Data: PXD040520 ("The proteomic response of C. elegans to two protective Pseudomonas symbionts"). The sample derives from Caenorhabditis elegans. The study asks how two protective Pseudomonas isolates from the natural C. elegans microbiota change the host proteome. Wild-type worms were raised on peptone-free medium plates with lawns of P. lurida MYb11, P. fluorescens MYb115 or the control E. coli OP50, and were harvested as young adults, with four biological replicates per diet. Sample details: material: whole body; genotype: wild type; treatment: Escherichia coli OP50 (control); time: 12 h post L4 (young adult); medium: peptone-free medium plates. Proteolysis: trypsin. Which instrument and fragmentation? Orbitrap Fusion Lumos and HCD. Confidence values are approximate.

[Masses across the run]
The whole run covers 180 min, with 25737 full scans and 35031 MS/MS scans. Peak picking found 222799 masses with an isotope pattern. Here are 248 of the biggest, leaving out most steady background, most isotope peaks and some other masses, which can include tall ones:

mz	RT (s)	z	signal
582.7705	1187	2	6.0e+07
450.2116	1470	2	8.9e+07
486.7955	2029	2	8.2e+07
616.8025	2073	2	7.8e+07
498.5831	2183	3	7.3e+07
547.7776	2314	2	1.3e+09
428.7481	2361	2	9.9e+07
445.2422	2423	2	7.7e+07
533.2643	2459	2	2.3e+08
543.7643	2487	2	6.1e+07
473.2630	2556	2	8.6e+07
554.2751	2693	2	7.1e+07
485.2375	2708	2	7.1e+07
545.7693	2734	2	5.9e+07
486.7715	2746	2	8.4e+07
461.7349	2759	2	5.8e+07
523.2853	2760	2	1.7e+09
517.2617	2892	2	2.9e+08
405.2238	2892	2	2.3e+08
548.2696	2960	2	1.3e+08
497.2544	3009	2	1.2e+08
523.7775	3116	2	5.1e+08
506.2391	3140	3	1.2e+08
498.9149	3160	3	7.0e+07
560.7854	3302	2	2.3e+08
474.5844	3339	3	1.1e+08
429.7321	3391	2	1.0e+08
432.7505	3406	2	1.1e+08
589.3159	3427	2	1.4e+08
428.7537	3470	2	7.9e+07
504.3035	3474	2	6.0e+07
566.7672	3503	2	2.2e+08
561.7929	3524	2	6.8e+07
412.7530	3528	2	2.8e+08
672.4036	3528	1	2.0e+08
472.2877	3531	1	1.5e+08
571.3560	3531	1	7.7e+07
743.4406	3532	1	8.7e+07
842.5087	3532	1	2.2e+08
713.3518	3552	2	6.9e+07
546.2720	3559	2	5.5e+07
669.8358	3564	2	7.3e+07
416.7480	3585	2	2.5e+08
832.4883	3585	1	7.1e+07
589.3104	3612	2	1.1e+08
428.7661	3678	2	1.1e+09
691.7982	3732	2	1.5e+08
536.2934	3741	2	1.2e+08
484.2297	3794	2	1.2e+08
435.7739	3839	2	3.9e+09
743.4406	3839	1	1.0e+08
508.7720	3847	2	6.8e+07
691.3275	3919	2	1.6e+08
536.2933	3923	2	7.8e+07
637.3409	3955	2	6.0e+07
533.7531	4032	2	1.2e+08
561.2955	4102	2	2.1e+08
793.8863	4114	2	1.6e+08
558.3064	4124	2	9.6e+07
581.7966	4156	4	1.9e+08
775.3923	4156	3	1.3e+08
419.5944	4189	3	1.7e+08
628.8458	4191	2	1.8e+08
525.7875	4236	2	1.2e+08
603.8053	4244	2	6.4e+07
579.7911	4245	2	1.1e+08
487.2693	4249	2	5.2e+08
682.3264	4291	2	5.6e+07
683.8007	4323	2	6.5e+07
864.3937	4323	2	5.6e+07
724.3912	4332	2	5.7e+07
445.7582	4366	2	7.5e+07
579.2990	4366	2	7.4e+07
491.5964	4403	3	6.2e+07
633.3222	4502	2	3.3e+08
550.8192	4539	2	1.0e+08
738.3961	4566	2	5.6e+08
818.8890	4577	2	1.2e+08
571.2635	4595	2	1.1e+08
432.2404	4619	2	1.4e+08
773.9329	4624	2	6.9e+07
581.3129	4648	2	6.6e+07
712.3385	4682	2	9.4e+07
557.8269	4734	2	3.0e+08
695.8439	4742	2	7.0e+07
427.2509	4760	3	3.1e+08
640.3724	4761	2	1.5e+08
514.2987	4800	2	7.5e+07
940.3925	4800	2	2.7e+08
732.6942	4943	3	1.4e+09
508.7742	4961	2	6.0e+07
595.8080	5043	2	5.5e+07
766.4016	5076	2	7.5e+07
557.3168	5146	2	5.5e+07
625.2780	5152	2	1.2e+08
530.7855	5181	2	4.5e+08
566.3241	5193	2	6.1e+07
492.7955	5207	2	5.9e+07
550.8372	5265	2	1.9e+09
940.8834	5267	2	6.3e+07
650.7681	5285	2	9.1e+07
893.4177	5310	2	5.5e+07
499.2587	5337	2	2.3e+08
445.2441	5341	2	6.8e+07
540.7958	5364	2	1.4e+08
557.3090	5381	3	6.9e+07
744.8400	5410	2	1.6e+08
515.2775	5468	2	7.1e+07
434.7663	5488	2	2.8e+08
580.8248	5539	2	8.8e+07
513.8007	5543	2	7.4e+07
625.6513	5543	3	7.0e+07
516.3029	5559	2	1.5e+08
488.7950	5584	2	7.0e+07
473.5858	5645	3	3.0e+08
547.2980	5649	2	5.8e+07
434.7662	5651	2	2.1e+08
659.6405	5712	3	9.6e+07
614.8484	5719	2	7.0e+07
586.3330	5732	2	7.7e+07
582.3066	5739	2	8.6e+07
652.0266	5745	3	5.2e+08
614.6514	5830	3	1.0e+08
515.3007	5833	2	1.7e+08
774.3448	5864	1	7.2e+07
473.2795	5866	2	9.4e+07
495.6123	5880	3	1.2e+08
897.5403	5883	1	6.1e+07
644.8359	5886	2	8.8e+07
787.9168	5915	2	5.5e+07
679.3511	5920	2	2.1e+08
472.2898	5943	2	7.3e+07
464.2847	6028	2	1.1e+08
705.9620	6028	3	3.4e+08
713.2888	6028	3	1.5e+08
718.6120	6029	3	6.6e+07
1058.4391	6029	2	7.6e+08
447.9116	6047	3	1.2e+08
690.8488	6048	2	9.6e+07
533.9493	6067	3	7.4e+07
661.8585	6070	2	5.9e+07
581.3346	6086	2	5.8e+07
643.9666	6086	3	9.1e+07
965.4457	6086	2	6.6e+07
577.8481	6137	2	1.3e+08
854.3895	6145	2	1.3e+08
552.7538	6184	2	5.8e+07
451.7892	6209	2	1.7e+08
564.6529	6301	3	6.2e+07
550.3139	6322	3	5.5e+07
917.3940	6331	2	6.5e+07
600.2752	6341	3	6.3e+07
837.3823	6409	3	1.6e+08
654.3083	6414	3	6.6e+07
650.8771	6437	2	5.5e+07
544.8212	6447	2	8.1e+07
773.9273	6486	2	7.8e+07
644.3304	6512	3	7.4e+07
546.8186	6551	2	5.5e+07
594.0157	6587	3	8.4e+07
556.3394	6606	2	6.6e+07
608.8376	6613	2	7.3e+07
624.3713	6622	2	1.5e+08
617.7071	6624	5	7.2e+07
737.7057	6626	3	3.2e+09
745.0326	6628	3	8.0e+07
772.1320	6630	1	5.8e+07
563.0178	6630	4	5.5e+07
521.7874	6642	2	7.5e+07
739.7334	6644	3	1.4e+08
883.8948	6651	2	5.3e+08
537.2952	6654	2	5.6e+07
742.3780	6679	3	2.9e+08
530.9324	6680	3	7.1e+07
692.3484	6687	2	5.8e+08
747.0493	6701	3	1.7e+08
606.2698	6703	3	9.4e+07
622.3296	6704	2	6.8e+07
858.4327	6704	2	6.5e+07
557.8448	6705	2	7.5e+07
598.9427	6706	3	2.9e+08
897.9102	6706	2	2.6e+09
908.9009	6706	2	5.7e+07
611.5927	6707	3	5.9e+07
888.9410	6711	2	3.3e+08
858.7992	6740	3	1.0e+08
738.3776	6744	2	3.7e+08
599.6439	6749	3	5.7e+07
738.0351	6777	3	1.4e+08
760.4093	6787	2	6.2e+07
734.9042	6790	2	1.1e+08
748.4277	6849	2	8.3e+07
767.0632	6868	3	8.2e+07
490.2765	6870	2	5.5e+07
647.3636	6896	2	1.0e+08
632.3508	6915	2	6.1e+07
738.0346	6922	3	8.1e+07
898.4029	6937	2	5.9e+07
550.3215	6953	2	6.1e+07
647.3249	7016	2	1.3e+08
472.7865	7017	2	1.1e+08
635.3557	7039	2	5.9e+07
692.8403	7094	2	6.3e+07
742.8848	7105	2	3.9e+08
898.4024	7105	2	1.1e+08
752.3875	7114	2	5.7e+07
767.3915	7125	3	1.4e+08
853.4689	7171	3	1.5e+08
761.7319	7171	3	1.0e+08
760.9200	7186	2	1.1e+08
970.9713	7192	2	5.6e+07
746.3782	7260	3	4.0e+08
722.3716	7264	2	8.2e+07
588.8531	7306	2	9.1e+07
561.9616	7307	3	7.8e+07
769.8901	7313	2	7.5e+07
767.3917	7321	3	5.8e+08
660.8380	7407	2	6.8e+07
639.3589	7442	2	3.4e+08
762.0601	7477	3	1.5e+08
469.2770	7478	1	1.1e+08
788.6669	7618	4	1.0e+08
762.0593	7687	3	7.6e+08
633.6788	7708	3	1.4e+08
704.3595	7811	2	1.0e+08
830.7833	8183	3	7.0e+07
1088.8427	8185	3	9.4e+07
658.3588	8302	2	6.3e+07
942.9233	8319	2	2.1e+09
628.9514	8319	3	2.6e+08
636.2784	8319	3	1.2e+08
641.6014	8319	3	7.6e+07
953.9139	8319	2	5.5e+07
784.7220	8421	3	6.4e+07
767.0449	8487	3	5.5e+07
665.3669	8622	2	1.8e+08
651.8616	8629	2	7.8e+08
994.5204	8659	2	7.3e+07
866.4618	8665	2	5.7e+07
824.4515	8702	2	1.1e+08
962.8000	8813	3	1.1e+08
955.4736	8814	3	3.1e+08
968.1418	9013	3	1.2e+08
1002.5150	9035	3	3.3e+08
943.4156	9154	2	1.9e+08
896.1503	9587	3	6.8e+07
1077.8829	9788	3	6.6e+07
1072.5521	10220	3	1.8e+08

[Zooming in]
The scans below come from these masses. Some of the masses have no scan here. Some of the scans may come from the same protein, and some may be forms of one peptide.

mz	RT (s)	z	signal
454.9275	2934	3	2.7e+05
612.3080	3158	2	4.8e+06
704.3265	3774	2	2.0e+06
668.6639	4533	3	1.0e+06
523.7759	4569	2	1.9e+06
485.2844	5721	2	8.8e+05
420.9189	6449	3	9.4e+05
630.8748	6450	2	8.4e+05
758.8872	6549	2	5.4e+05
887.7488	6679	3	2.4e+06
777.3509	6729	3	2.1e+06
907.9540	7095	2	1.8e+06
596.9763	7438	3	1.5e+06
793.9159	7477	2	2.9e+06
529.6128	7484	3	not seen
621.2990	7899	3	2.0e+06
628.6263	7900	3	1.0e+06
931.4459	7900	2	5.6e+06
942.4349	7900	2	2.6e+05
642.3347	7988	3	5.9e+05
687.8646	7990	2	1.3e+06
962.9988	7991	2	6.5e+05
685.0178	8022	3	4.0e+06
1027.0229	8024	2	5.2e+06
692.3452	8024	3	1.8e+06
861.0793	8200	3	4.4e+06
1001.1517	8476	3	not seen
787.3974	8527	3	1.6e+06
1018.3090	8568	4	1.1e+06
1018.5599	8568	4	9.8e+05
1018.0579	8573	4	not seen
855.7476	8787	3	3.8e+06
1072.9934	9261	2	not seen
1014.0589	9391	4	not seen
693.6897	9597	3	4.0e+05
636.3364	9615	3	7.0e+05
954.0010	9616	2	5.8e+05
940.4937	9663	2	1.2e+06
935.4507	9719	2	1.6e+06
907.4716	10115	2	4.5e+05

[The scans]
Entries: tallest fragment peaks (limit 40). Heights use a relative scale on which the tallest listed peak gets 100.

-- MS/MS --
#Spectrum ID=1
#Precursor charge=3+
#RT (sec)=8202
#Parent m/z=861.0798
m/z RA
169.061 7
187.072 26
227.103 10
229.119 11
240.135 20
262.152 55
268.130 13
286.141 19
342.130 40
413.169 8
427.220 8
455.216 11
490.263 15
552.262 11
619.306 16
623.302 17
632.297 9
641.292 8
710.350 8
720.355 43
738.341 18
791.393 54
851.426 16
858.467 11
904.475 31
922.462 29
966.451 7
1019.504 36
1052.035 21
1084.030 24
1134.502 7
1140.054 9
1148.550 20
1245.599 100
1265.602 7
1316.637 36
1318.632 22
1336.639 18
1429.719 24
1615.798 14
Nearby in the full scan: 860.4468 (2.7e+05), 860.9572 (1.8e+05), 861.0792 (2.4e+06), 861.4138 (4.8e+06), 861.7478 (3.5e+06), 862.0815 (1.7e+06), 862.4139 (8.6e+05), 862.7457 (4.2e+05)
Peptide call: EGVEPIM(ox)GHWLAPEDLATELDSR (secure, 99%)
Source protein: Phosphoenolpyruvate carboxykinase [GTP] (pck-2, O02286)
Peak annotations: 262.152 = y2; 490.263 = y4; 619.306 = y5; 720.355 = y6; 791.393 = y7; 904.475 = y8; 1019.504 = y9; 1148.550 = y10; 1245.599 = y11; 623.302 = y11^2; 1316.637 = y12; 1429.719 = y13; 1615.798 = y14; 1084.030 = y19^2; 187.072 = b2; 286.141 = b3; 1265.602 = b11; 1336.639 = b12; 1052.035 = y19-64^2; 169.061 = b2-18; 268.130 = b3-18; 1134.502 = b10-18; 1318.632 = b12-18; 227.103 = int EP; 229.119 = int VE; 342.130 = int PED; 413.169 = int APED; 455.216 = int PEDL; 552.262 = int PIM(ox)GH; 738.341 = int PIM(ox)GHW

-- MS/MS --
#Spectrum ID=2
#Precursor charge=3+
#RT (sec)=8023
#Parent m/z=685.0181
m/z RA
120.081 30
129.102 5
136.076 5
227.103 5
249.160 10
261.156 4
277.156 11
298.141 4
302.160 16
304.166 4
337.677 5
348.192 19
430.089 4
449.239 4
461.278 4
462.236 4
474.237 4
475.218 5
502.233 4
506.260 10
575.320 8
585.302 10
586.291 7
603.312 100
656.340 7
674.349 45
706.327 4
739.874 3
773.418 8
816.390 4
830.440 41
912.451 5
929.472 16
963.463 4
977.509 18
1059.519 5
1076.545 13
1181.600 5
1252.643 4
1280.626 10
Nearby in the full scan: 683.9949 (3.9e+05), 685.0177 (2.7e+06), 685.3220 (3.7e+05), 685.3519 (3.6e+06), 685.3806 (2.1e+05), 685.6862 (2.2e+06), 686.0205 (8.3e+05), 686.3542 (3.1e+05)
Peptide call: LYAINPEAGFFGVAPGTSNK (secure, 99%)
Source protein: Phosphoenolpyruvate carboxykinase [GTP] (pck-2, O02286)
Peak annotations: 261.156 = y2; 449.239 = y4; 506.260 = y5; 603.312 = y6; 302.160 = y6^2; 674.349 = y7; 337.677 = y7^2; 773.418 = y8; 830.440 = y9; 977.509 = y10; 1181.600 = y12; 1252.643 = y13; 739.874 = y15^2; 277.156 = b2; 348.192 = b3; 461.278 = b4; 575.320 = b5; 929.472 = b9; 1076.545 = b10; 1280.626 = b12; 129.102 = y1-18; 585.302 = y6-18; 586.291 = y6-17; 656.340 = y7-18; 912.451 = b9-17; 1059.519 = b10-17; 249.160 = a2; 227.103 = int PE; 298.141 = int PEA; 304.166 = int FGV; 462.236 = int YAIN; 502.233 = int PEAGF; 120.081 = Imm-F; 136.076 = Imm-Y

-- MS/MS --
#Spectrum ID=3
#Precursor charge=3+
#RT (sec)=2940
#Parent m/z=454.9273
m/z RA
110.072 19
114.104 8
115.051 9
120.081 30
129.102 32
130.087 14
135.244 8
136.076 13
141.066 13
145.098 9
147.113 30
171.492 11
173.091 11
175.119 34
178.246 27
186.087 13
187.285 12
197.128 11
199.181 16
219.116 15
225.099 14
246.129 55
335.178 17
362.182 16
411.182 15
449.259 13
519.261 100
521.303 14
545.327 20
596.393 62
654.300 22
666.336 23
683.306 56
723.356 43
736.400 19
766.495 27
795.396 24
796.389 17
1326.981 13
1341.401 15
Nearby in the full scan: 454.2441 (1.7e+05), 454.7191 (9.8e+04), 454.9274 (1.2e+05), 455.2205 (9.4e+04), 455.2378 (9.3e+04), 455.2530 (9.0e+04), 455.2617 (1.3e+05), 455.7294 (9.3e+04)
Peptide call: C(cam)IHSVGLPRPVK (probable, 90%)
Source protein: Phosphoenolpyruvate carboxykinase [GTP] (pck-2, O02286)
Peak annotations: 147.113 = y1; 596.393 = y5; 766.495 = y7; 545.327 = y10^2; 411.182 = b3; 654.300 = b6; 129.102 = y1-18; 130.087 = y1-17; 246.129 = a2; 449.259 = parent-17^3; 110.072 = Imm-H

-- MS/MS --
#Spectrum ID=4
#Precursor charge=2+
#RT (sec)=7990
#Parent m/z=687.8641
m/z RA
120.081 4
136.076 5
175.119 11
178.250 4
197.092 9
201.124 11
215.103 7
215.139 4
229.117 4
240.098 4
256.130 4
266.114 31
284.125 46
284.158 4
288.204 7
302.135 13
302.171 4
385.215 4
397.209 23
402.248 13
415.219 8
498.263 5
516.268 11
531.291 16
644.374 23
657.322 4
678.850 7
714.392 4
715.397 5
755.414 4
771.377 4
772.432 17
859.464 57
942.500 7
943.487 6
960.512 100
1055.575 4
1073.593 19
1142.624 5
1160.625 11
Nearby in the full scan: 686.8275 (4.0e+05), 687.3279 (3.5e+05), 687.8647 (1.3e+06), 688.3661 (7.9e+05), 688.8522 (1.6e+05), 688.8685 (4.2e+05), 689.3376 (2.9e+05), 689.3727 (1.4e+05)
Peptide call: (ac)-ATSLTSQLENLR (secure, 99%)
Source protein: HEAT repeat-containing protein 1 homolog (toe-1, Q23495)
Peak annotations: 175.119 = y1; 288.204 = y2; 402.248 = y3; 531.291 = y4; 644.374 = y5; 772.432 = y6; 859.464 = y7; 960.512 = y8; 1073.593 = y9; 1160.625 = y10; 215.103 = b2; 302.135 = b3; 415.219 = b4; 516.268 = b5; 942.500 = y8-18; 943.487 = y8-17; 1142.624 = y10-18; 197.092 = b2-18; 284.125 = b3-18; 397.209 = b4-18; 201.124 = int SL; 215.139 = int LT; 284.158 = int TSL-18; 302.171 = int TSL

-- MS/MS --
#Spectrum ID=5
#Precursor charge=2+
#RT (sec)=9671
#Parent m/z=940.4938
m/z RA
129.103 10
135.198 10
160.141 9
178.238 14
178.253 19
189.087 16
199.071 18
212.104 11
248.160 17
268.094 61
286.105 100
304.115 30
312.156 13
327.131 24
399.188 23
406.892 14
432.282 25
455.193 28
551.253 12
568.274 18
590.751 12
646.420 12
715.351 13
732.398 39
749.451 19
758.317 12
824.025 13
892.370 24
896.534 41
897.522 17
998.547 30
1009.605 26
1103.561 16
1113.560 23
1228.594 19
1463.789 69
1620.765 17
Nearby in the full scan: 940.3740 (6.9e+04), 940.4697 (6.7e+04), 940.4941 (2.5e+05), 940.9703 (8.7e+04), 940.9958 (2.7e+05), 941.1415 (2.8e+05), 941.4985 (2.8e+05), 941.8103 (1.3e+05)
Peptide call: DTSLPNDQLFGFLAITK (probable, 90%)
Source protein: PERMeable eggshell (perm-4, O44144)
Peak annotations: 248.160 = y2; 432.282 = y4; 749.451 = y7; 896.534 = y8; 1009.605 = y9; 1463.789 = y13; 732.398 = y13^2; 304.115 = b3; 129.103 = y1-18; 199.071 = b2-18; 286.105 = b3-18; 399.188 = b4-18; 189.087 = a2; 212.104 = int PN; 327.131 = int PND; 568.274 = int PNDQL

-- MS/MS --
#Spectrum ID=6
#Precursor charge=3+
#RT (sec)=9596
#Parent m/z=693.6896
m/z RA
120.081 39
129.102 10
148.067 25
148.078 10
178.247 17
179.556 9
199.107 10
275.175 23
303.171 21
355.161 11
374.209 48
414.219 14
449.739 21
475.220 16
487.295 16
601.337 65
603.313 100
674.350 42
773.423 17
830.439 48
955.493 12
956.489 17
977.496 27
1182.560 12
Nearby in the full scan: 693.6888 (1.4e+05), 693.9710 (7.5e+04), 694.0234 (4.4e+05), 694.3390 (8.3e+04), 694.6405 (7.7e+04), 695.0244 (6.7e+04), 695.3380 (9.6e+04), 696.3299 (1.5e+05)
Relative to scan 2, the neutral mass is about 26.01 Da heavier. Recurring here: scan 2's y6, y7, y8 and y9. Shifted by that mass: scan 2's b2 to 303.171, b3 to 374.209, b4 to 487.295, b5 to 601.337, b9 to 955.493.
Peptide call: (+26)-LYAINPEAGFFGVAPGTSNK (probable, 90%)
Source protein: Phosphoenolpyruvate carboxykinase [GTP] (pck-2, O02286)
Peak annotations: 603.313 = y6; 674.350 = y7; 773.423 = y8; 830.439 = y9; 303.171 = b2; 374.209 = b3; 487.295 = b4; 601.337 = b5; 955.493 = b9; 129.102 = y1-18; 275.175 = a2; 355.161 = int PEAG; 120.081 = Imm-F

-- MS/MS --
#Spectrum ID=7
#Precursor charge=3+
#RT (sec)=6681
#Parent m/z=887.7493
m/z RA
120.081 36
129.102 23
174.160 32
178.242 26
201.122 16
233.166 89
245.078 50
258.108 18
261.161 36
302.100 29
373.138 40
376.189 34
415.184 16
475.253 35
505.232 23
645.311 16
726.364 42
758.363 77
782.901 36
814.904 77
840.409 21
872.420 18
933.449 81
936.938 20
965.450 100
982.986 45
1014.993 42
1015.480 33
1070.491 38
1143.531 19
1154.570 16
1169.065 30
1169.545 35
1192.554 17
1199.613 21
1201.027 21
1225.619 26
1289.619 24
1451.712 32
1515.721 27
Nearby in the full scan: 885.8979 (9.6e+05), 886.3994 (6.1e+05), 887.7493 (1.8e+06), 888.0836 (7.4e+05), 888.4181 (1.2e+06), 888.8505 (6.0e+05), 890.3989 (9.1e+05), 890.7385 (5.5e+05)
Peptide call: FLDEQVGEDLPEPVRAEM(ox)DAQEK (secure, 99%)
Source protein: Phosphoenolpyruvate carboxykinase [GTP] (pck-2, O02286)
Peak annotations: 475.253 = y4; 1192.554 = y10; 1289.619 = y11; 645.311 = y11^2; 1515.721 = y13; 758.363 = y13^2; 814.904 = y14^2; 872.420 = y15^2; 936.938 = y16^2; 965.450 = y17^2; 1014.993 = y18^2; 1143.531 = y20^2; 261.161 = b2; 376.189 = b3; 505.232 = b4; 129.102 = y1-18; 1225.619 = y11-64; 1451.712 = y13-64; 726.364 = y13-64^2; 782.901 = y14-64^2; 933.449 = y17-64^2; 982.986 = y18-64^2; 1070.491 = y19-17^2; 233.166 = a2; 245.078 = int DE; 258.108 = int EQ; 302.100 = int GED; 373.138 = int DEQ; 415.184 = int GEDL; 120.081 = Imm-F

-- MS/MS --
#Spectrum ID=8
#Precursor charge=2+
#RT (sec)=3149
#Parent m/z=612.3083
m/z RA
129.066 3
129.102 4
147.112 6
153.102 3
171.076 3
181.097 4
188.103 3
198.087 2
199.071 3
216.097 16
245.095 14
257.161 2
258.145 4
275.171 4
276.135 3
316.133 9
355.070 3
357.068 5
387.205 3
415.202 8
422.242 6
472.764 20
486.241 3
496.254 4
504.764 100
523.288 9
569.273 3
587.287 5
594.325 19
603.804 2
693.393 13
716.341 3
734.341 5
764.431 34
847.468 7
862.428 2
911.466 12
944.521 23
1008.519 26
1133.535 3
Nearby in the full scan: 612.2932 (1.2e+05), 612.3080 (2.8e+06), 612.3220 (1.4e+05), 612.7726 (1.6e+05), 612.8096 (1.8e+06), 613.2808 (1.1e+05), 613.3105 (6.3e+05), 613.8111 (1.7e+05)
Peptide call: TNPM(ox)AVATFQK (secure, 99%)
Source protein: Phosphoenolpyruvate carboxykinase [GTP] (pck-2, O02286)
Peak annotations: 147.112 = y1; 275.171 = y2; 422.242 = y3; 523.288 = y4; 594.325 = y5; 693.393 = y6; 764.431 = y7; 911.466 = y8; 1008.519 = y9; 504.764 = y9^2; 216.097 = b2; 129.102 = y1-18; 257.161 = y2-18; 258.145 = y2-17; 847.468 = y8-64; 944.521 = y9-64; 472.764 = y9-64^2; 496.254 = y9-17^2; 198.087 = b2-18; 199.071 = b2-17; 188.103 = a2; 245.095 = int PM(ox); 276.135 = int FQ; 316.133 = int PM(ox)A; 415.202 = int PM(ox)AV; 486.241 = int PM(ox)AVA; 587.287 = int PM(ox)AVAT

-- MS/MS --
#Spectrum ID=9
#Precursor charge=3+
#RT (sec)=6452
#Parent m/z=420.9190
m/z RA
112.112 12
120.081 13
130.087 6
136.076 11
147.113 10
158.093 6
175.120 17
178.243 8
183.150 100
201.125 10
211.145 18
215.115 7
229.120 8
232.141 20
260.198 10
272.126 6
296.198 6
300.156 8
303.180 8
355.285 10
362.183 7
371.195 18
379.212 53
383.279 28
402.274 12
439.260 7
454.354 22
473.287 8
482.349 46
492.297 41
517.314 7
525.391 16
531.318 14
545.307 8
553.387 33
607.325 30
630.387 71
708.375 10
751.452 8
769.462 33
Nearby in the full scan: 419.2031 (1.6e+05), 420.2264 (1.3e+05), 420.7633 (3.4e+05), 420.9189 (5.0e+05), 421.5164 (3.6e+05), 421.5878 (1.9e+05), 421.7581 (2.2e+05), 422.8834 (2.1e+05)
Peptide call: RILVATDLFGR (secure, 99%)
Source protein: Spliceosome RNA helicase DDX39B homolog (hel-1, Q18212)
Peak annotations: 175.120 = y1; 232.141 = y2; 379.212 = y3; 492.297 = y4; 607.325 = y5; 708.375 = y6; 383.279 = b3; 482.349 = b4; 553.387 = b5; 769.462 = b7; 158.093 = y1-17; 215.115 = y2-17; 362.183 = y3-17; 751.452 = b7-18; 355.285 = a3; 454.354 = a4; 525.391 = a5; 201.125 = int DL-28; 229.120 = int DL; 120.081 = Imm-F

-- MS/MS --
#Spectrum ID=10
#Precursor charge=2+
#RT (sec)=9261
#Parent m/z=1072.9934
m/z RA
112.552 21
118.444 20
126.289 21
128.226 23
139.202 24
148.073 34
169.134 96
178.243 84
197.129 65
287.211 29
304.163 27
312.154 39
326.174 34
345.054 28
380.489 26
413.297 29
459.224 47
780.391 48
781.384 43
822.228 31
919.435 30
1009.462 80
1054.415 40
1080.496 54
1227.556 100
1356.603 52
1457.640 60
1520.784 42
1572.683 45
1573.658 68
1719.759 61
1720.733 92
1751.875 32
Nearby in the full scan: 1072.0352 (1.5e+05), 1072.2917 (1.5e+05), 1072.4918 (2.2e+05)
Peptide call: IDPVFDTEFANDLFSEER isolated at M+1 (secure, 99%)
Source protein: HEAT repeat-containing protein 1 homolog (toe-1, Q23495)
Peak annotations: 304.163 = y2; 780.391 = y6; 1009.462 = y8; 1080.496 = y9; 1227.556 = y10; 1356.603 = y11; 1457.640 = y12; 1572.683 = y13; 1719.759 = y14; 326.174 = b3; 312.154 = int DPV; 459.224 = int DPVF

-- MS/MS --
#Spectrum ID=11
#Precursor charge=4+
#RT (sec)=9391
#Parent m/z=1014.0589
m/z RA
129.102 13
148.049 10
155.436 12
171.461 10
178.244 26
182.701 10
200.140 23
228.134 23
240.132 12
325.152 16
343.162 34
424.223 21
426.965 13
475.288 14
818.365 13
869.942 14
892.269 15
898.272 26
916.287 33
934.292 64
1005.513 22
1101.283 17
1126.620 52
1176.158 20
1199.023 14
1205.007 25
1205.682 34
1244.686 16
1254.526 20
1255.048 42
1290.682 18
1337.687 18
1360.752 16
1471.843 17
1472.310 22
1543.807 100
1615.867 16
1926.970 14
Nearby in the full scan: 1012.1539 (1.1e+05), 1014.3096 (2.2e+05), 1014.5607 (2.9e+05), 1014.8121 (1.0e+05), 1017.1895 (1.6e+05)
Peptide call: QVDVPTLAGMVGVLANHVPTIGVLKPGVVSVTTNEGTVQR (uncertain, 60%)
Source protein: ATP synthase subunit delta, mitochondrial (F58F12.1, Q09544), if the peptide is right
Peak annotations: 1005.513 = y9; 1290.682 = y12; 1543.807 = y15; 1126.620 = y22^2; 1176.158 = y23^2; 1244.686 = y24^2; 1471.843 = y29^2; 228.134 = b2; 343.162 = b3; 325.152 = b3-18; 424.223 = b4-18; 200.140 = a2

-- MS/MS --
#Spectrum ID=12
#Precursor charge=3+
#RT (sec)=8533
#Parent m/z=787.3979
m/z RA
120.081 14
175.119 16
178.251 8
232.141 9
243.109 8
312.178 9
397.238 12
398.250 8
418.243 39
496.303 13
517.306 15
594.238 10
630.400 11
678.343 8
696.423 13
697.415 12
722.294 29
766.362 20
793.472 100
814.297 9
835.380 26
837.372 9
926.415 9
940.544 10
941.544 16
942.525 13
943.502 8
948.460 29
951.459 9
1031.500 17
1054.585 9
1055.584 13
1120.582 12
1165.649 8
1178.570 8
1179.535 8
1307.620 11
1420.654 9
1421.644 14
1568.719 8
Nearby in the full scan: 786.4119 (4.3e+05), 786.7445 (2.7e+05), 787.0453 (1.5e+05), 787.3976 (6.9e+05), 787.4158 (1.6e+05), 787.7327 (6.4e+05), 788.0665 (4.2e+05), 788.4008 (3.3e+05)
Peptide call: C(pyrocam)EALHQLLTEQNFPSIAIHR (favoured, 70%)
Source protein: Spliceosome RNA helicase DDX39B homolog (hel-1, Q18212), if the peptide is right
Peak annotations: 175.119 = y1; 312.178 = y2; 496.303 = y4; 696.423 = y6; 793.472 = y7; 397.238 = y7^2; 940.544 = y8; 1054.585 = y9; 594.238 = b5; 722.294 = b6; 835.380 = b7; 948.460 = b8; 1178.570 = b10; 1420.654 = b12; 943.502 = y16-18^2; 1031.500 = b9-18; 243.109 = int QN; 120.081 = Imm-F

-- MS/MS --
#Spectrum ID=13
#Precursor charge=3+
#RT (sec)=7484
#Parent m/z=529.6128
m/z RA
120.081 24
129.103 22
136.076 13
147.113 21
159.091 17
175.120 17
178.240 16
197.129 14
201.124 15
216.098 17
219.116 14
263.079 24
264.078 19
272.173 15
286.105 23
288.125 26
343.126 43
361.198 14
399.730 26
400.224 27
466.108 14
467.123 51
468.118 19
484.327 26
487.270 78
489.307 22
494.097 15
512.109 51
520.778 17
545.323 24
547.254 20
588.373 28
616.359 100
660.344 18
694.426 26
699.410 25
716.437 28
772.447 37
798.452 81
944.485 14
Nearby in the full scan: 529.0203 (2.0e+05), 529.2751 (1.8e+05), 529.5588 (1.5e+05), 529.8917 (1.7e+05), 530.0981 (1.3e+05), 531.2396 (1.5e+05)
Peptide call: TNLAM(ox)LEPTLPGWK (secure, 99%)
Source protein: Phosphoenolpyruvate carboxykinase [GTP] (pck-2, O02286)
Peak annotations: 147.113 = y1; 487.270 = y4; 798.452 = y7; 399.730 = y7^2; 216.098 = b2; 400.224 = b4; 547.254 = b5; 660.344 = b6; 129.103 = y1-18; 159.091 = Imm-W

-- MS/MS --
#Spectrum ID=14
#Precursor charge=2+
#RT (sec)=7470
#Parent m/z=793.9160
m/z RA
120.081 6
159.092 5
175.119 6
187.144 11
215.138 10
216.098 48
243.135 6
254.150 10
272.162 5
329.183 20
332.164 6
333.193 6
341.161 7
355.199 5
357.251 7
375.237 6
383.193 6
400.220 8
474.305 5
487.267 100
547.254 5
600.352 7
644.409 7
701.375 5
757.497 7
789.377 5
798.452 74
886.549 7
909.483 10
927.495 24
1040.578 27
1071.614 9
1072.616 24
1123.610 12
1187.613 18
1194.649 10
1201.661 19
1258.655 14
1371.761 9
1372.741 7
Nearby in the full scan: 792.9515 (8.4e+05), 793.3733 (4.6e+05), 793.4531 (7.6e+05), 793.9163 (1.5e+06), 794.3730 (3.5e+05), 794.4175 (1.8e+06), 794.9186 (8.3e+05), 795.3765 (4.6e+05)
Same neutral mass as scan 13, at another charge and at about the same time. The peaks in common include scan 13's b2, b4, b5, y4 and y7.
Peptide call: TNLAM(ox)LEPTLPGWK (secure, 99%)
Source protein: Phosphoenolpyruvate carboxykinase [GTP] (pck-2, O02286)
Peak annotations: 333.193 = y2; 487.267 = y4; 600.352 = y5; 798.452 = y7; 927.495 = y8; 1040.578 = y9; 1187.613 = y10; 1258.655 = y11; 216.098 = b2; 329.183 = b3; 400.220 = b4; 547.254 = b5; 789.377 = b7; 909.483 = y8-18; 1123.610 = y10-64; 1194.649 = y11-64; 383.193 = b4-17; 187.144 = int TL-28; 215.138 = int TL; 243.135 = int LE; 332.164 = int LAM(ox); 341.161 = int PGW; 159.092 = Imm-W

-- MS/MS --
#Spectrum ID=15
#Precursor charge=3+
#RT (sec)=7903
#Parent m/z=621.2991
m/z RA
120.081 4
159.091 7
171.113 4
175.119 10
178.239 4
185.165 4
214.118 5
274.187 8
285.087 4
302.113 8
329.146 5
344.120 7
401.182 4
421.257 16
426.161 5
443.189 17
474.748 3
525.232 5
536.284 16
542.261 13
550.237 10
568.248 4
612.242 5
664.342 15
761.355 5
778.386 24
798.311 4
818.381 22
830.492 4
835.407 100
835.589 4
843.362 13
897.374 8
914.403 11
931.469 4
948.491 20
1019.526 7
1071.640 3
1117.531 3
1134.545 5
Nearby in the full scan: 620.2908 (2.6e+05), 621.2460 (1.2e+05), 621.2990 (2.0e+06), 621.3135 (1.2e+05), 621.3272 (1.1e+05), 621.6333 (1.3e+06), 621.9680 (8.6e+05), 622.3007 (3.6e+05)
Peptide call: VNNDVWDALGNQDFVR (secure, 98%)
Source protein: Phosphoenolpyruvate carboxykinase [GTP] (pck-2, O02286)
Peak annotations: 175.119 = y1; 274.187 = y2; 421.257 = y3; 536.284 = y4; 664.342 = y5; 778.386 = y6; 835.407 = y7; 948.491 = y8; 474.748 = y8^2; 1019.526 = y9; 1134.545 = y10; 214.118 = b2; 443.189 = b4; 542.261 = b5; 843.362 = b7; 914.403 = b8; 761.355 = y6-17; 818.381 = y7-17; 931.469 = y8-17; 1117.531 = y10-17; 426.161 = b4-17; 525.232 = b5-17; 897.374 = b8-17; 171.113 = int LG; 302.113 = int WD; 329.146 = int NDV; 344.120 = int NND; 401.182 = int DVW; 120.081 = Imm-F; 159.091 = Imm-W

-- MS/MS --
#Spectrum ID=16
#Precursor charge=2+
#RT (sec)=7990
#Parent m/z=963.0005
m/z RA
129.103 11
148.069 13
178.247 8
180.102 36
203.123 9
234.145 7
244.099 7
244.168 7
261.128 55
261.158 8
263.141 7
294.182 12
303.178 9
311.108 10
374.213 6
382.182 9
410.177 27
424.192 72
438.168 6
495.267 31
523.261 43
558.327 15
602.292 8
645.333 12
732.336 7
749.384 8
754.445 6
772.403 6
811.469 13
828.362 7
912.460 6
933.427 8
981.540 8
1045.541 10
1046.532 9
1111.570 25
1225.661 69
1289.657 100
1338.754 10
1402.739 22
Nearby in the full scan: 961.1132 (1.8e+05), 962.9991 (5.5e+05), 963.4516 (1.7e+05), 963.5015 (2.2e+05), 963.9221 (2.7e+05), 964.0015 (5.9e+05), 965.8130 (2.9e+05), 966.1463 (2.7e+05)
Peptide call: IM(ox)YVIPFSM(ox)GPVGGPLSK (secure, 99%)
Source protein: Phosphoenolpyruvate carboxykinase [GTP] (pck-2, O02286)
Peak annotations: 234.145 = y2; 558.327 = y6; 754.445 = y8; 811.469 = y9; 1045.541 = y11; 1289.657 = y13; 645.333 = y13^2; 1402.739 = y14; 261.128 = b2; 424.192 = b3; 523.261 = b4; 129.103 = y1-18; 981.540 = y11-64; 1225.661 = y13-64; 1338.754 = y14-64; 495.267 = a4; 263.141 = int YV; 311.108 = int M(ox)Y; 410.177 = int M(ox)YV

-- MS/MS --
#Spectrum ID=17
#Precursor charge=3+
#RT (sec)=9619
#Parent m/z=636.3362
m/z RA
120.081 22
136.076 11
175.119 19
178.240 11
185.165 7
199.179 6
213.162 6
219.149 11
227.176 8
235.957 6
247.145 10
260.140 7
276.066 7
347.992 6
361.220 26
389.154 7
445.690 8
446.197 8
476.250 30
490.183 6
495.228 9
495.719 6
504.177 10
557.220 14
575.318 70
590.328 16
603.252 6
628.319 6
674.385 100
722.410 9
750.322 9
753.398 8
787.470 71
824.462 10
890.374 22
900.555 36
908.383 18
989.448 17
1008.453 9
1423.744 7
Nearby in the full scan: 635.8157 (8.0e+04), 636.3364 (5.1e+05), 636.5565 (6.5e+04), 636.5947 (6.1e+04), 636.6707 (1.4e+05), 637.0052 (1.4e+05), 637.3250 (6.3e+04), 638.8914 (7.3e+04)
Peptide call: FVC(cam)DLDASVLLVVDSVR (secure, 99%)
Source protein: PERMeable eggshell (perm-4, O44144)
Peak annotations: 175.119 = y1; 361.220 = y3; 476.250 = y4; 575.318 = y5; 674.385 = y6; 787.470 = y7; 900.555 = y8; 247.145 = b2; 750.322 = b6; 908.383 = b8; 890.374 = b8-18; 989.448 = b9-18; 219.149 = a2; 185.165 = int VL-28; 199.179 = int LL-28; 213.162 = int VL; 227.176 = int LL; 276.066 = int C(cam)D; 504.177 = int C(cam)DLD; 120.081 = Imm-F

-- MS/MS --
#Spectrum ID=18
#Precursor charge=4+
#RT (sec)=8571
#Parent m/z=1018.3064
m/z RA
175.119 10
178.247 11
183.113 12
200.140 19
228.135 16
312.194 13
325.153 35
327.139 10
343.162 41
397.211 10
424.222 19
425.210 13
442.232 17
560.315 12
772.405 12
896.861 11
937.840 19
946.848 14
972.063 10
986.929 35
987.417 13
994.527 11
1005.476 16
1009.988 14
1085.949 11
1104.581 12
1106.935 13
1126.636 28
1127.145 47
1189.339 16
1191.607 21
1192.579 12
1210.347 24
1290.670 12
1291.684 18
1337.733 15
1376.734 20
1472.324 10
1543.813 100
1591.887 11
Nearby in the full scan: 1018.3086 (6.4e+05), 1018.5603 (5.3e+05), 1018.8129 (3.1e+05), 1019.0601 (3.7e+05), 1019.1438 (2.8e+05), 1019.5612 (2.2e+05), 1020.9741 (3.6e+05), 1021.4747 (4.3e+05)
Peptide call: QVDVPTLAGM(ox)VGVLAN(deam)HVPTIGVLKPGVVSVTTNEGTVQR (favoured, 70%); else QVDVP(ox)TLAGMVGVLAN(deam)HVPTIGVLKPGVVSVTTNEGTVQR (outside chance, 5%)
Source protein: ATP synthase subunit delta, mitochondrial (F58F12.1, Q09544), if the peptide is right
Peak annotations (first sequence): 175.119 = y1; 560.315 = y5; 1104.581 = y10; 1191.607 = y11; 1290.670 = y12; 1543.813 = y15; 772.405 = y15^2; 1126.636 = y22^2; 1337.733 = y26^2; 1472.324 = y29^2; 1210.347 = y36^3; 228.135 = b2; 343.162 = b3; 442.232 = b4; 325.153 = b3-18; 424.222 = b4-18; 425.210 = b4-17; 200.140 = a2; 312.194 = int PTL; 1127.145 = y22^2+i

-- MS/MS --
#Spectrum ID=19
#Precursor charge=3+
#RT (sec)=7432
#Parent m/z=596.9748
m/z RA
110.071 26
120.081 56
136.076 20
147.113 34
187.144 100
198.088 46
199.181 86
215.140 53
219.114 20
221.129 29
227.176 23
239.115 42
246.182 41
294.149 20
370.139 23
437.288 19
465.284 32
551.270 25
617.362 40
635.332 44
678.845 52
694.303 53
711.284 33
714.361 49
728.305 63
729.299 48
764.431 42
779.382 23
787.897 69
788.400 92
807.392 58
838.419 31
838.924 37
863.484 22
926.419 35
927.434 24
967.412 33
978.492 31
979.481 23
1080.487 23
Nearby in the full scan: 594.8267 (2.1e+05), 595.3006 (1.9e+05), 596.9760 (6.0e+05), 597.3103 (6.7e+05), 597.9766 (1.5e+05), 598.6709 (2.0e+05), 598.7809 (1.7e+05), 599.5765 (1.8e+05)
Peptide call: LTFASPDTAVFSNAVVK and a sodium ion in place of a proton (+21.982 Da), position not fixed by the fragments (probable, 90%)
Source protein: ATP synthase subunit delta, mitochondrial (F58F12.1, Q09544)
Peak annotations: 147.113 = y1; 246.182 = y2; 617.362 = y6; 764.431 = y7; 635.332 = y12^2; 678.845 = y13^2; 714.361 = y14^2; 787.897 = y15^2; 838.419 = y16^2; 215.140 = b2; 926.419 = b9; 779.382 = y15-17^2; 187.144 = a2; 219.114 = int FA; 120.081 = Imm-F; 788.400 = y15^2+i; 838.924 = y16^2+i

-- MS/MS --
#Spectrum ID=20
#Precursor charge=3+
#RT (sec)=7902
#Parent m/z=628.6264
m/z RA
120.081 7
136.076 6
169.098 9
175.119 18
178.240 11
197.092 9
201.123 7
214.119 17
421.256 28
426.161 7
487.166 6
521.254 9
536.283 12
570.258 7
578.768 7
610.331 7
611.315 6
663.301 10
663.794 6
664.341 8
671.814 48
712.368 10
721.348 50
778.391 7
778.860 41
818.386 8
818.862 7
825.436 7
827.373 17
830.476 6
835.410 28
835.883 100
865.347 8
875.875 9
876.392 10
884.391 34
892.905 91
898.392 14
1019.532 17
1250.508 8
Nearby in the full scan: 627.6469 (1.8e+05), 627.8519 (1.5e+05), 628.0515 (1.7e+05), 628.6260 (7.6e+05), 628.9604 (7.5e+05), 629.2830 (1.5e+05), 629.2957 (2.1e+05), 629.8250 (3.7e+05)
Compared with scan 15, this peptide measures about 21.98 Da heavier. The peaks in common include that scan's b2, y1, y3, y4, y5, y6, y7 and y9. Shifted by that mass: that scan's b7 to 865.347.
Peptide call: VNNDVWDALGNQDFVR with a sodium ion in place of a proton (+21.982 Da) (unlocalised) (probable, 90%)
Source protein: Phosphoenolpyruvate carboxykinase [GTP] (pck-2, O02286)
Peak annotations: 175.119 = y1; 421.256 = y3; 536.283 = y4; 664.341 = y5; 778.391 = y6; 835.410 = y7; 1019.532 = y9; 578.768 = y10^2; 671.814 = y11^2; 721.348 = y12^2; 778.860 = y13^2; 835.883 = y14^2; 892.905 = y15^2; 214.119 = b2; 865.347 = b7; 818.386 = y7-17; 570.258 = y10-17^2; 663.301 = y11-17^2; 827.373 = y14-17^2; 884.391 = y15-17^2; 197.092 = b2-17; 426.161 = b4-17; 120.081 = Imm-F

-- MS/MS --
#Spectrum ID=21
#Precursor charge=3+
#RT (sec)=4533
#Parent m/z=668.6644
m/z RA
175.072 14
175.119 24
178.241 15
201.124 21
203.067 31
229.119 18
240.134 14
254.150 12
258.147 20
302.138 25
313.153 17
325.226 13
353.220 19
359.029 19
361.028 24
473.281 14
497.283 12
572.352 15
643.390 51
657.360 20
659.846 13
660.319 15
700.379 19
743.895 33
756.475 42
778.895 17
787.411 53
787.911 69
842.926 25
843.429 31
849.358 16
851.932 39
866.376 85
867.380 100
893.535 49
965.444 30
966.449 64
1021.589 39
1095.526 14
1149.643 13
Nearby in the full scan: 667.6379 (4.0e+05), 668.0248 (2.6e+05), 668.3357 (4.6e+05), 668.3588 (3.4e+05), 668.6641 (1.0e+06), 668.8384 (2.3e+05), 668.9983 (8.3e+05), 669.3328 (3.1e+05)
Peptide call: SDVESSSYQQHLAVNAIR (secure, 99%)
Source protein: HEAT repeat-containing protein 1 homolog (toe-1, Q23495)
Peak annotations: 175.119 = y1; 473.281 = y4; 572.352 = y5; 643.390 = y6; 756.475 = y7; 893.535 = y8; 1021.589 = y9; 1149.643 = y10; 700.379 = y12^2; 743.895 = y13^2; 787.411 = y14^2; 851.932 = y15^2; 203.067 = b2; 302.138 = b3; 778.895 = y14-17^2; 842.926 = y15-18^2; 175.072 = a2; 201.124 = int VE-28; 229.119 = int VE; 787.911 = y14^2+i
Looks chimeric with: VGTLVGSDNFGNR (2+, m/z 668.34): 258.147 = b3; 843.429 = b9; 866.376 = y8; 965.444 = y9

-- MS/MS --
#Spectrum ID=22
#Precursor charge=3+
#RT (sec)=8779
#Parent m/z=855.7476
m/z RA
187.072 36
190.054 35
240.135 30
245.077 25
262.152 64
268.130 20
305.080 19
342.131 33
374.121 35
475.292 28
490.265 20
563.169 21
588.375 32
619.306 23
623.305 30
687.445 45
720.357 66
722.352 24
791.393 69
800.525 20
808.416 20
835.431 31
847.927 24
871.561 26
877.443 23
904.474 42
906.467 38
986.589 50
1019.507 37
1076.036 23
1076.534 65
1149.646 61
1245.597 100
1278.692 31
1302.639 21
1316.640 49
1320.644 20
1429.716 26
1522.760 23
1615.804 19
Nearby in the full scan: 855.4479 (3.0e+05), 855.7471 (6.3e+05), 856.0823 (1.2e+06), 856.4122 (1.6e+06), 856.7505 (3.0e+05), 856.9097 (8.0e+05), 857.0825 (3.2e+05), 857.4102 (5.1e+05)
Compared with scan 1, this peptide measures about 16.00 Da lighter. The peaks in common include scan 1's y7, y8, y9, y11, y11^2, y12, y13 and y14. Moved by the same mass, divided by the ion's charge: scan 1's b12 to 1320.644, y19^2 to 1076.036.
Peptide call: EGVEPIMGHWLAPEDLATELDSR (secure, 99%)
Source protein: Phosphoenolpyruvate carboxykinase [GTP] (pck-2, O02286)
Peak annotations: 262.152 = y2; 490.265 = y4; 619.306 = y5; 720.357 = y6; 791.393 = y7; 904.474 = y8; 1019.507 = y9; 1245.597 = y11; 623.305 = y11^2; 1316.640 = y12; 1429.716 = y13; 1615.804 = y14; 1076.036 = y19^2; 187.072 = b2; 1320.644 = b12; 268.130 = b3-18; 1302.639 = b12-18; 245.077 = int ED; 342.131 = int PED; 722.352 = int PIMGHW

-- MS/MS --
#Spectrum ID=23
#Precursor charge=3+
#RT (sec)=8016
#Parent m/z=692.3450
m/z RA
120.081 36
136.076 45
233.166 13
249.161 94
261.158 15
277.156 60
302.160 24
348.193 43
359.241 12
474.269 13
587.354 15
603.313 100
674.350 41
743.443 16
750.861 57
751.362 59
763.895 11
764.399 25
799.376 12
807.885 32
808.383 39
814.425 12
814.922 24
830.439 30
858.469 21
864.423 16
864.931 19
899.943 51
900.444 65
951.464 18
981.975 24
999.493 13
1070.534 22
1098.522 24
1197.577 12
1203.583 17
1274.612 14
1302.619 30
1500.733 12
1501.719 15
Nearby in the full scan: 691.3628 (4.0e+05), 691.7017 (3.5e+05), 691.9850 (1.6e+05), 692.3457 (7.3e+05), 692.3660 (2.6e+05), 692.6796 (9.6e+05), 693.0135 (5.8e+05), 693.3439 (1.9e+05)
Peptide call: none found

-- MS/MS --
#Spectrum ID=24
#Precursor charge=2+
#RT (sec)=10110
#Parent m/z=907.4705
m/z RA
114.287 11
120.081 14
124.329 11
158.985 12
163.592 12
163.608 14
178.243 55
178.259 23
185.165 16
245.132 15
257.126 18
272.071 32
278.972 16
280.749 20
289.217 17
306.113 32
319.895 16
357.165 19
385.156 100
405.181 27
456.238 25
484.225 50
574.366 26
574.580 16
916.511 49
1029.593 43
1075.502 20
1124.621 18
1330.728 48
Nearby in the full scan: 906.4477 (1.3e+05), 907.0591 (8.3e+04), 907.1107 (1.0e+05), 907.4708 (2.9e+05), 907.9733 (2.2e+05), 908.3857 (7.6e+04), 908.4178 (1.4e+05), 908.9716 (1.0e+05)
Peptide call: C(cam)Q(-nh3)LVSDVIVNELVNTK (uncertain, 40%)
Source protein: HEAT repeat-containing protein 1 homolog (toe-1, Q23495), if the peptide is right
Peak annotations: 574.366 = y5; 916.511 = y8; 1029.593 = y9; 1330.728 = y12; 272.071 = b2; 385.156 = b3; 484.225 = b4; 357.165 = a3

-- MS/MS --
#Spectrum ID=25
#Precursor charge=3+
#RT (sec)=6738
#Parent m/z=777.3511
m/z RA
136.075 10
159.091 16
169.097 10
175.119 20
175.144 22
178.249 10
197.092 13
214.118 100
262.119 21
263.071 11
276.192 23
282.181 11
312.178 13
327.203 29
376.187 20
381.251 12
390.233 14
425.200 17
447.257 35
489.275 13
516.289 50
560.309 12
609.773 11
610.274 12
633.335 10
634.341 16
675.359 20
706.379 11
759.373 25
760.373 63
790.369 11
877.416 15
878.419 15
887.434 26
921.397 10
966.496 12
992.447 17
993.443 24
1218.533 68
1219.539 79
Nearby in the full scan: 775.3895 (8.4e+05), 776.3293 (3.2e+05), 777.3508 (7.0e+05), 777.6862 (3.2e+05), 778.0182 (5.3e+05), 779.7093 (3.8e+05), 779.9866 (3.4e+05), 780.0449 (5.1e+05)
Peptide call: VNIVFNYDM(ox)PEDSDSYLHR (secure, 99%)
Source protein: Spliceosome RNA helicase DDX39B homolog (hel-1, Q18212)
Peak annotations: 175.119 = y1; 312.178 = y2; 675.359 = y5; 877.416 = y7; 992.447 = y8; 1218.533 = y10; 609.773 = y10^2; 214.118 = b2; 327.203 = b3; 197.092 = b2-17; 136.075 = Imm-Y; 610.274 = y10^2+i; 878.419 = y7+i; 1219.539 = y10+i

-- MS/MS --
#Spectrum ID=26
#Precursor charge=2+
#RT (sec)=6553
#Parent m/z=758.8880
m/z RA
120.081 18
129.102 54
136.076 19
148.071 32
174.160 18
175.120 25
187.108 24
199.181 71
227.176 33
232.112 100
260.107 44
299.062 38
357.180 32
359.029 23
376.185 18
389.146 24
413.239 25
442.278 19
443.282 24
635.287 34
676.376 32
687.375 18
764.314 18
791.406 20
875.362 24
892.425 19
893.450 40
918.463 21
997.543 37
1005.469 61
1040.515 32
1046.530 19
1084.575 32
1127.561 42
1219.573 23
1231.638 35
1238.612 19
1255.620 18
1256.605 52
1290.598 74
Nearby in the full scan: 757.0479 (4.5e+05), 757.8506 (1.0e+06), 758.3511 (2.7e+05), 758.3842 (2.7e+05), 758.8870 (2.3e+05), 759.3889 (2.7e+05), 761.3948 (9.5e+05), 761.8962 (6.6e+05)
Peptide call: LIADVLQEC(cam)VNDK (secure, 99%)
Source protein: HEAT repeat-containing protein 1 homolog (toe-1, Q23495)
Peak annotations: 376.185 = y3; 635.287 = y5; 764.314 = y6; 1005.469 = y8; 1219.573 = y10; 1290.598 = y11; 227.176 = b2; 413.239 = b4; 1255.620 = b11; 129.102 = y1-18; 875.362 = y7-17; 1238.612 = b11-17; 199.181 = a2

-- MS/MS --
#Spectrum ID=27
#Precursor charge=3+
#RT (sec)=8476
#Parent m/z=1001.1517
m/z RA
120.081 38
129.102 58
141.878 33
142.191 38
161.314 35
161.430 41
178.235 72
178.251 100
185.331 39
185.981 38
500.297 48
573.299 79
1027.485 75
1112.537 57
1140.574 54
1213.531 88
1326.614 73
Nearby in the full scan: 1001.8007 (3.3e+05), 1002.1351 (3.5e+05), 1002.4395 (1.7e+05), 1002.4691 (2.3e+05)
Peptide call: RDTSLPNDQLFGFLAITKDDDDETFK (uncertain, 60%)
Source protein: PERMeable eggshell (perm-4, O44144), if the peptide is right
Peak annotations: 1213.531 = y10; 1326.614 = y11; 573.299 = b5; 1027.485 = b9; 1140.574 = b10; 129.102 = y1-18; 120.081 = Imm-F

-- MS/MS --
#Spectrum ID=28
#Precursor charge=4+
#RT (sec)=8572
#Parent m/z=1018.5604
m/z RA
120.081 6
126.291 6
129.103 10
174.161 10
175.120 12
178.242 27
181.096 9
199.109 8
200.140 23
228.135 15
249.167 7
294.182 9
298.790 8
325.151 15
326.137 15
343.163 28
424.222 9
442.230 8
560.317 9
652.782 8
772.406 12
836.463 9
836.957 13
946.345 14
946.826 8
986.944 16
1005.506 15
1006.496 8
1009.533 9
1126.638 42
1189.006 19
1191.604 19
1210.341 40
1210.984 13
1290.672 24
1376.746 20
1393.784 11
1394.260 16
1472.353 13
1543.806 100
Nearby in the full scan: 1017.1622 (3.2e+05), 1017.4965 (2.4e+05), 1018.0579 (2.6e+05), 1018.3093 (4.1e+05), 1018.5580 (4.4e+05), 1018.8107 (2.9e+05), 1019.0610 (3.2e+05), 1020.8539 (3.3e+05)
Peptide call: QVDVPTLAGM(ox)VGVLANHVPTIGVLKPGVVSVTTNEGTVQR isolated at M+2 (probable, 85%); else QVDVP(ox)TLAGMVGVLANHVPTIGVLKPGVVSVTTNEGTVQR isolated at M+2 (outside chance, 5%)
Source protein: ATP synthase subunit delta, mitochondrial (F58F12.1, Q09544)
Peak annotations (first sequence): 175.120 = y1; 560.317 = y5; 1005.506 = y9; 1191.604 = y11; 1290.672 = y12; 1543.806 = y15; 772.406 = y15^2; 836.463 = y16^2; 1126.638 = y22^2; 1393.784 = y27^2; 228.135 = b2; 343.163 = b3; 442.230 = b4; 325.151 = b3-18; 326.137 = b3-17; 424.222 = b4-18; 200.140 = a2; 181.096 = int PT-18; 199.109 = int PT; 836.957 = y16^2+i

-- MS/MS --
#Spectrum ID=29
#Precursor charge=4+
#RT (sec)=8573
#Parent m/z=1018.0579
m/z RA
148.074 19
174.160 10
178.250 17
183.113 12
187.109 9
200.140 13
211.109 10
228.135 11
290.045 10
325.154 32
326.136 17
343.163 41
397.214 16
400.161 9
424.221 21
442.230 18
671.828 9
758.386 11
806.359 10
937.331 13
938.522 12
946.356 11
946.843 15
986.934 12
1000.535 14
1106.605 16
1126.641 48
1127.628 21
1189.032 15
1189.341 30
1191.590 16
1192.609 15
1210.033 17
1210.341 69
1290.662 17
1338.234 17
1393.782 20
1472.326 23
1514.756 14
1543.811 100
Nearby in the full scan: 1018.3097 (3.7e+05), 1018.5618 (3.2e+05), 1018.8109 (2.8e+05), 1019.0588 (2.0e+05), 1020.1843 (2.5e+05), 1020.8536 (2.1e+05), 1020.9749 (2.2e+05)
Peptide call: QVDVPTLAGM(ox)VGVLANHVPTIGVLKPGVVSVTTNEGTVQR (uncertain, 60%)
Source protein: ATP synthase subunit delta, mitochondrial (F58F12.1, Q09544), if the peptide is right
Peak annotations: 1191.590 = y11; 1290.662 = y12; 1543.811 = y15; 1126.641 = y22^2; 1393.782 = y27^2; 228.135 = b2; 343.163 = b3; 442.230 = b4; 1127.628 = b34^3; 211.109 = b2-17; 325.154 = b3-18; 326.136 = b3-17; 424.221 = b4-18; 200.140 = a2; 187.109 = int VS

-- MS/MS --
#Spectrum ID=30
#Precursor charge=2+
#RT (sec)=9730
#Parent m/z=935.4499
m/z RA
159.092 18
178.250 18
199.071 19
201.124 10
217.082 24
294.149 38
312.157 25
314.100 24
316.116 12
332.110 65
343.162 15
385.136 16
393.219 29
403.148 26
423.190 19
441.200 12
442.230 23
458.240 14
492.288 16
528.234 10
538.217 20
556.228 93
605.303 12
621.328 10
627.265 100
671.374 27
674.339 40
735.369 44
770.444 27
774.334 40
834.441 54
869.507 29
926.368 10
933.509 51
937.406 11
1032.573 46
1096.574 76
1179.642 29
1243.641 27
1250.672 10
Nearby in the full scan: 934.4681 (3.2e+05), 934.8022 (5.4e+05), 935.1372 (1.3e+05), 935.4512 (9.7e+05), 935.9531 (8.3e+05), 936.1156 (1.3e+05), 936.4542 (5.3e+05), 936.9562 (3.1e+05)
Peptide call: (pyro)-QISEDAFYVVNEVVM(ox)K (secure, 99%)
Source protein: Phosphoenolpyruvate carboxykinase [GTP] (pck-2, O02286)
Peak annotations: 294.149 = y2; 393.219 = y3; 492.288 = y4; 621.328 = y5; 735.369 = y6; 834.441 = y7; 933.509 = y8; 1096.574 = y9; 1243.641 = y10; 312.157 = b3; 441.200 = b4; 556.228 = b5; 627.265 = b6; 774.334 = b7; 937.406 = b8; 671.374 = y6-64; 770.444 = y7-64; 869.507 = y8-64; 1032.573 = y9-64; 1179.642 = y10-64; 423.190 = b4-18; 538.217 = b5-18; 528.234 = a5; 199.071 = int SE-18; 201.124 = int IS; 217.082 = int SE; 314.100 = int SED-18; 316.116 = int EDA; 332.110 = int SED; 343.162 = int VNE; 403.148 = int SEDA; 442.230 = int VVNE

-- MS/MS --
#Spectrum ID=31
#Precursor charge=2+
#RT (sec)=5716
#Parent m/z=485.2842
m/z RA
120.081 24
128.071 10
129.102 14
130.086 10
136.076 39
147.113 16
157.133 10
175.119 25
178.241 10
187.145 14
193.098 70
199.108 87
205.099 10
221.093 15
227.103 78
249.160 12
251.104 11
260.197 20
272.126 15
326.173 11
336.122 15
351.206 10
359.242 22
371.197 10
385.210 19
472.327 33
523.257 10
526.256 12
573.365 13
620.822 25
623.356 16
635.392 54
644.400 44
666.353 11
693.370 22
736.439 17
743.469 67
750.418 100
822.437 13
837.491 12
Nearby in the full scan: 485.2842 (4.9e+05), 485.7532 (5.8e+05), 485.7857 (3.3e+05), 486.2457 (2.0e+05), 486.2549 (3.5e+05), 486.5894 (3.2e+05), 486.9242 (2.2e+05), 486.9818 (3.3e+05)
Peptide call: (+26)-AEVAEALIK (favoured, 80%)
Source protein: ATP synthase subunit delta, mitochondrial (F58F12.1, Q09544), if the peptide is right
Peak annotations: 147.113 = y1; 260.197 = y2; 573.365 = y5; 644.400 = y6; 743.469 = y7; 227.103 = b2; 326.173 = b3; 526.256 = b5; 129.102 = y1-18; 130.086 = y1-17; 199.108 = a2; 272.126 = int AEA; 371.197 = int VAEA; 385.210 = int AEAL

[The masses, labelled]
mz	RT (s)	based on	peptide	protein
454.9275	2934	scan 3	C(cam)IHSVGLPRPVK	pck-2
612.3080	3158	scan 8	TNPM(ox)AVATFQK	pck-2
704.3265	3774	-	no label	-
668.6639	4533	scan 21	SDVESSSYQQHLAVNAIR	toe-1
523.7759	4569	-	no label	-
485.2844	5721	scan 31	(+26)-AEVAEALIK (uncertain)	F58F12.1, if the peptide is right
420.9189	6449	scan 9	RILVATDLFGR	hel-1
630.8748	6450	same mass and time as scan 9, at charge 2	RILVATDLFGR	hel-1
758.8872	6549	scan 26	LIADVLQEC(cam)VNDK	toe-1
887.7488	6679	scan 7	FLDEQVGEDLPEPVRAEM(ox)DAQEK	pck-2
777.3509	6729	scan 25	VNIVFNYDM(ox)PEDSDSYLHR	hel-1
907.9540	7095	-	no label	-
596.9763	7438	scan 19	LTFASPDTAVFSNAVVK plus a sodium ion in place of a proton (+21.982 Da), site not determined	F58F12.1
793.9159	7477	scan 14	TNLAM(ox)LEPTLPGWK	pck-2
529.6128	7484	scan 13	TNLAM(ox)LEPTLPGWK	pck-2
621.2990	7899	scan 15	VNNDVWDALGNQDFVR	pck-2
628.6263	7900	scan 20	VNNDVWDALGNQDFVR with a sodium ion in place of a proton (+21.982 Da) (unlocalised)	pck-2
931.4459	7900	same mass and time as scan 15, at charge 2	VNNDVWDALGNQDFVR	pck-2
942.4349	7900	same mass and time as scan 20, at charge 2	VNNDVWDALGNQDFVR, carrying a sodium ion in place of a proton (+21.982 Da) at an undetermined site	pck-2
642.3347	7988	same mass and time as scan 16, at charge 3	IM(ox)YVIPFSM(ox)GPVGGPLSK	pck-2
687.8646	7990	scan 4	(ac)-ATSLTSQLENLR	toe-1
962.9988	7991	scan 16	IM(ox)YVIPFSM(ox)GPVGGPLSK	pck-2
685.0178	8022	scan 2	LYAINPEAGFFGVAPGTSNK	pck-2
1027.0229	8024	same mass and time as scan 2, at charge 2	LYAINPEAGFFGVAPGTSNK	pck-2
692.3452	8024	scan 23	no label	-
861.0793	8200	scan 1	EGVEPIM(ox)GHWLAPEDLATELDSR	pck-2
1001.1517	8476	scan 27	RDTSLPNDQLFGFLAITKDDDDETFK (uncertain)	perm-4, if the peptide is right
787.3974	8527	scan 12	C(pyrocam)EALHQLLTEQNFPSIAIHR (uncertain)	hel-1, if the peptide is right
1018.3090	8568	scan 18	QVDVPTLAGM(ox)VGVLAN(deam)HVPTIGVLKPGVVSVTTNEGTVQR (uncertain)	F58F12.1, if the peptide is right
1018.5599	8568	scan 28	QVDVPTLAGM(ox)VGVLANHVPTIGVLKPGVVSVTTNEGTVQR isolated at M+2 (site uncertain)	F58F12.1
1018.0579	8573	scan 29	QVDVPTLAGM(ox)VGVLANHVPTIGVLKPGVVSVTTNEGTVQR (uncertain)	F58F12.1, if the peptide is right
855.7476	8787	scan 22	EGVEPIMGHWLAPEDLATELDSR	pck-2
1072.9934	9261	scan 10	IDPVFDTEFANDLFSEER isolated at M+1	toe-1
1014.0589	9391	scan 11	QVDVPTLAGMVGVLANHVPTIGVLKPGVVSVTTNEGTVQR (uncertain)	F58F12.1, if the peptide is right
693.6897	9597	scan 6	(+26)-LYAINPEAGFFGVAPGTSNK	pck-2
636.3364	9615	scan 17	FVC(cam)DLDASVLLVVDSVR	perm-4
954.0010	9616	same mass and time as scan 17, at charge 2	FVC(cam)DLDASVLLVVDSVR	perm-4
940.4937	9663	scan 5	DTSLPNDQLFGFLAITK	perm-4
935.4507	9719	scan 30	(pyro)-QISEDAFYVVNEVVM(ox)K	pck-2
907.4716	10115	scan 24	C(cam)Q(-nh3)LVSDVIVNELVNTK (only a guess)	toe-1, if the peptide is right

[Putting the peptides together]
- Scans 1, 2, 3, 6, 7, 8, 13, 14, 15, 16, 20, 22 and 30: 9 peptides of Phosphoenolpyruvate carboxykinase [GTP] (pck-2, O02286). These scans cover residues 23-38, 138-160, 169-186, 207-234, 322-335, 354-384 and 627-649 of its 654 residues.
- Scans 4, 10, 21 and 26: 4 peptides of HEAT repeat-containing protein 1 homolog (toe-1, Q23495). These scans cover residues 2-13, 58-75, 668-685 and 1022-1034 of its 1650 residues. Scan 24 may belong here too.
- Scans 5 and 17: 2 peptides of PERMeable eggshell (perm-4, O44144). These scans cover residues 70-86 and 134-150 of its 331 residues. Scan 27 may belong here too.
- Scans 9 and 25: 2 peptides of Spliceosome RNA helicase DDX39B homolog (hel-1, Q18212). These scans cover residues 335-345 and 352-370 of its 425 residues. Scan 12 may belong here too.
- Scans 19 and 28: 2 peptides of ATP synthase subunit delta, mitochondrial (F58F12.1, Q09544). These scans cover residues 33-89 of its 163 residues. Scans 11, 18, 29 and 31 may belong here too.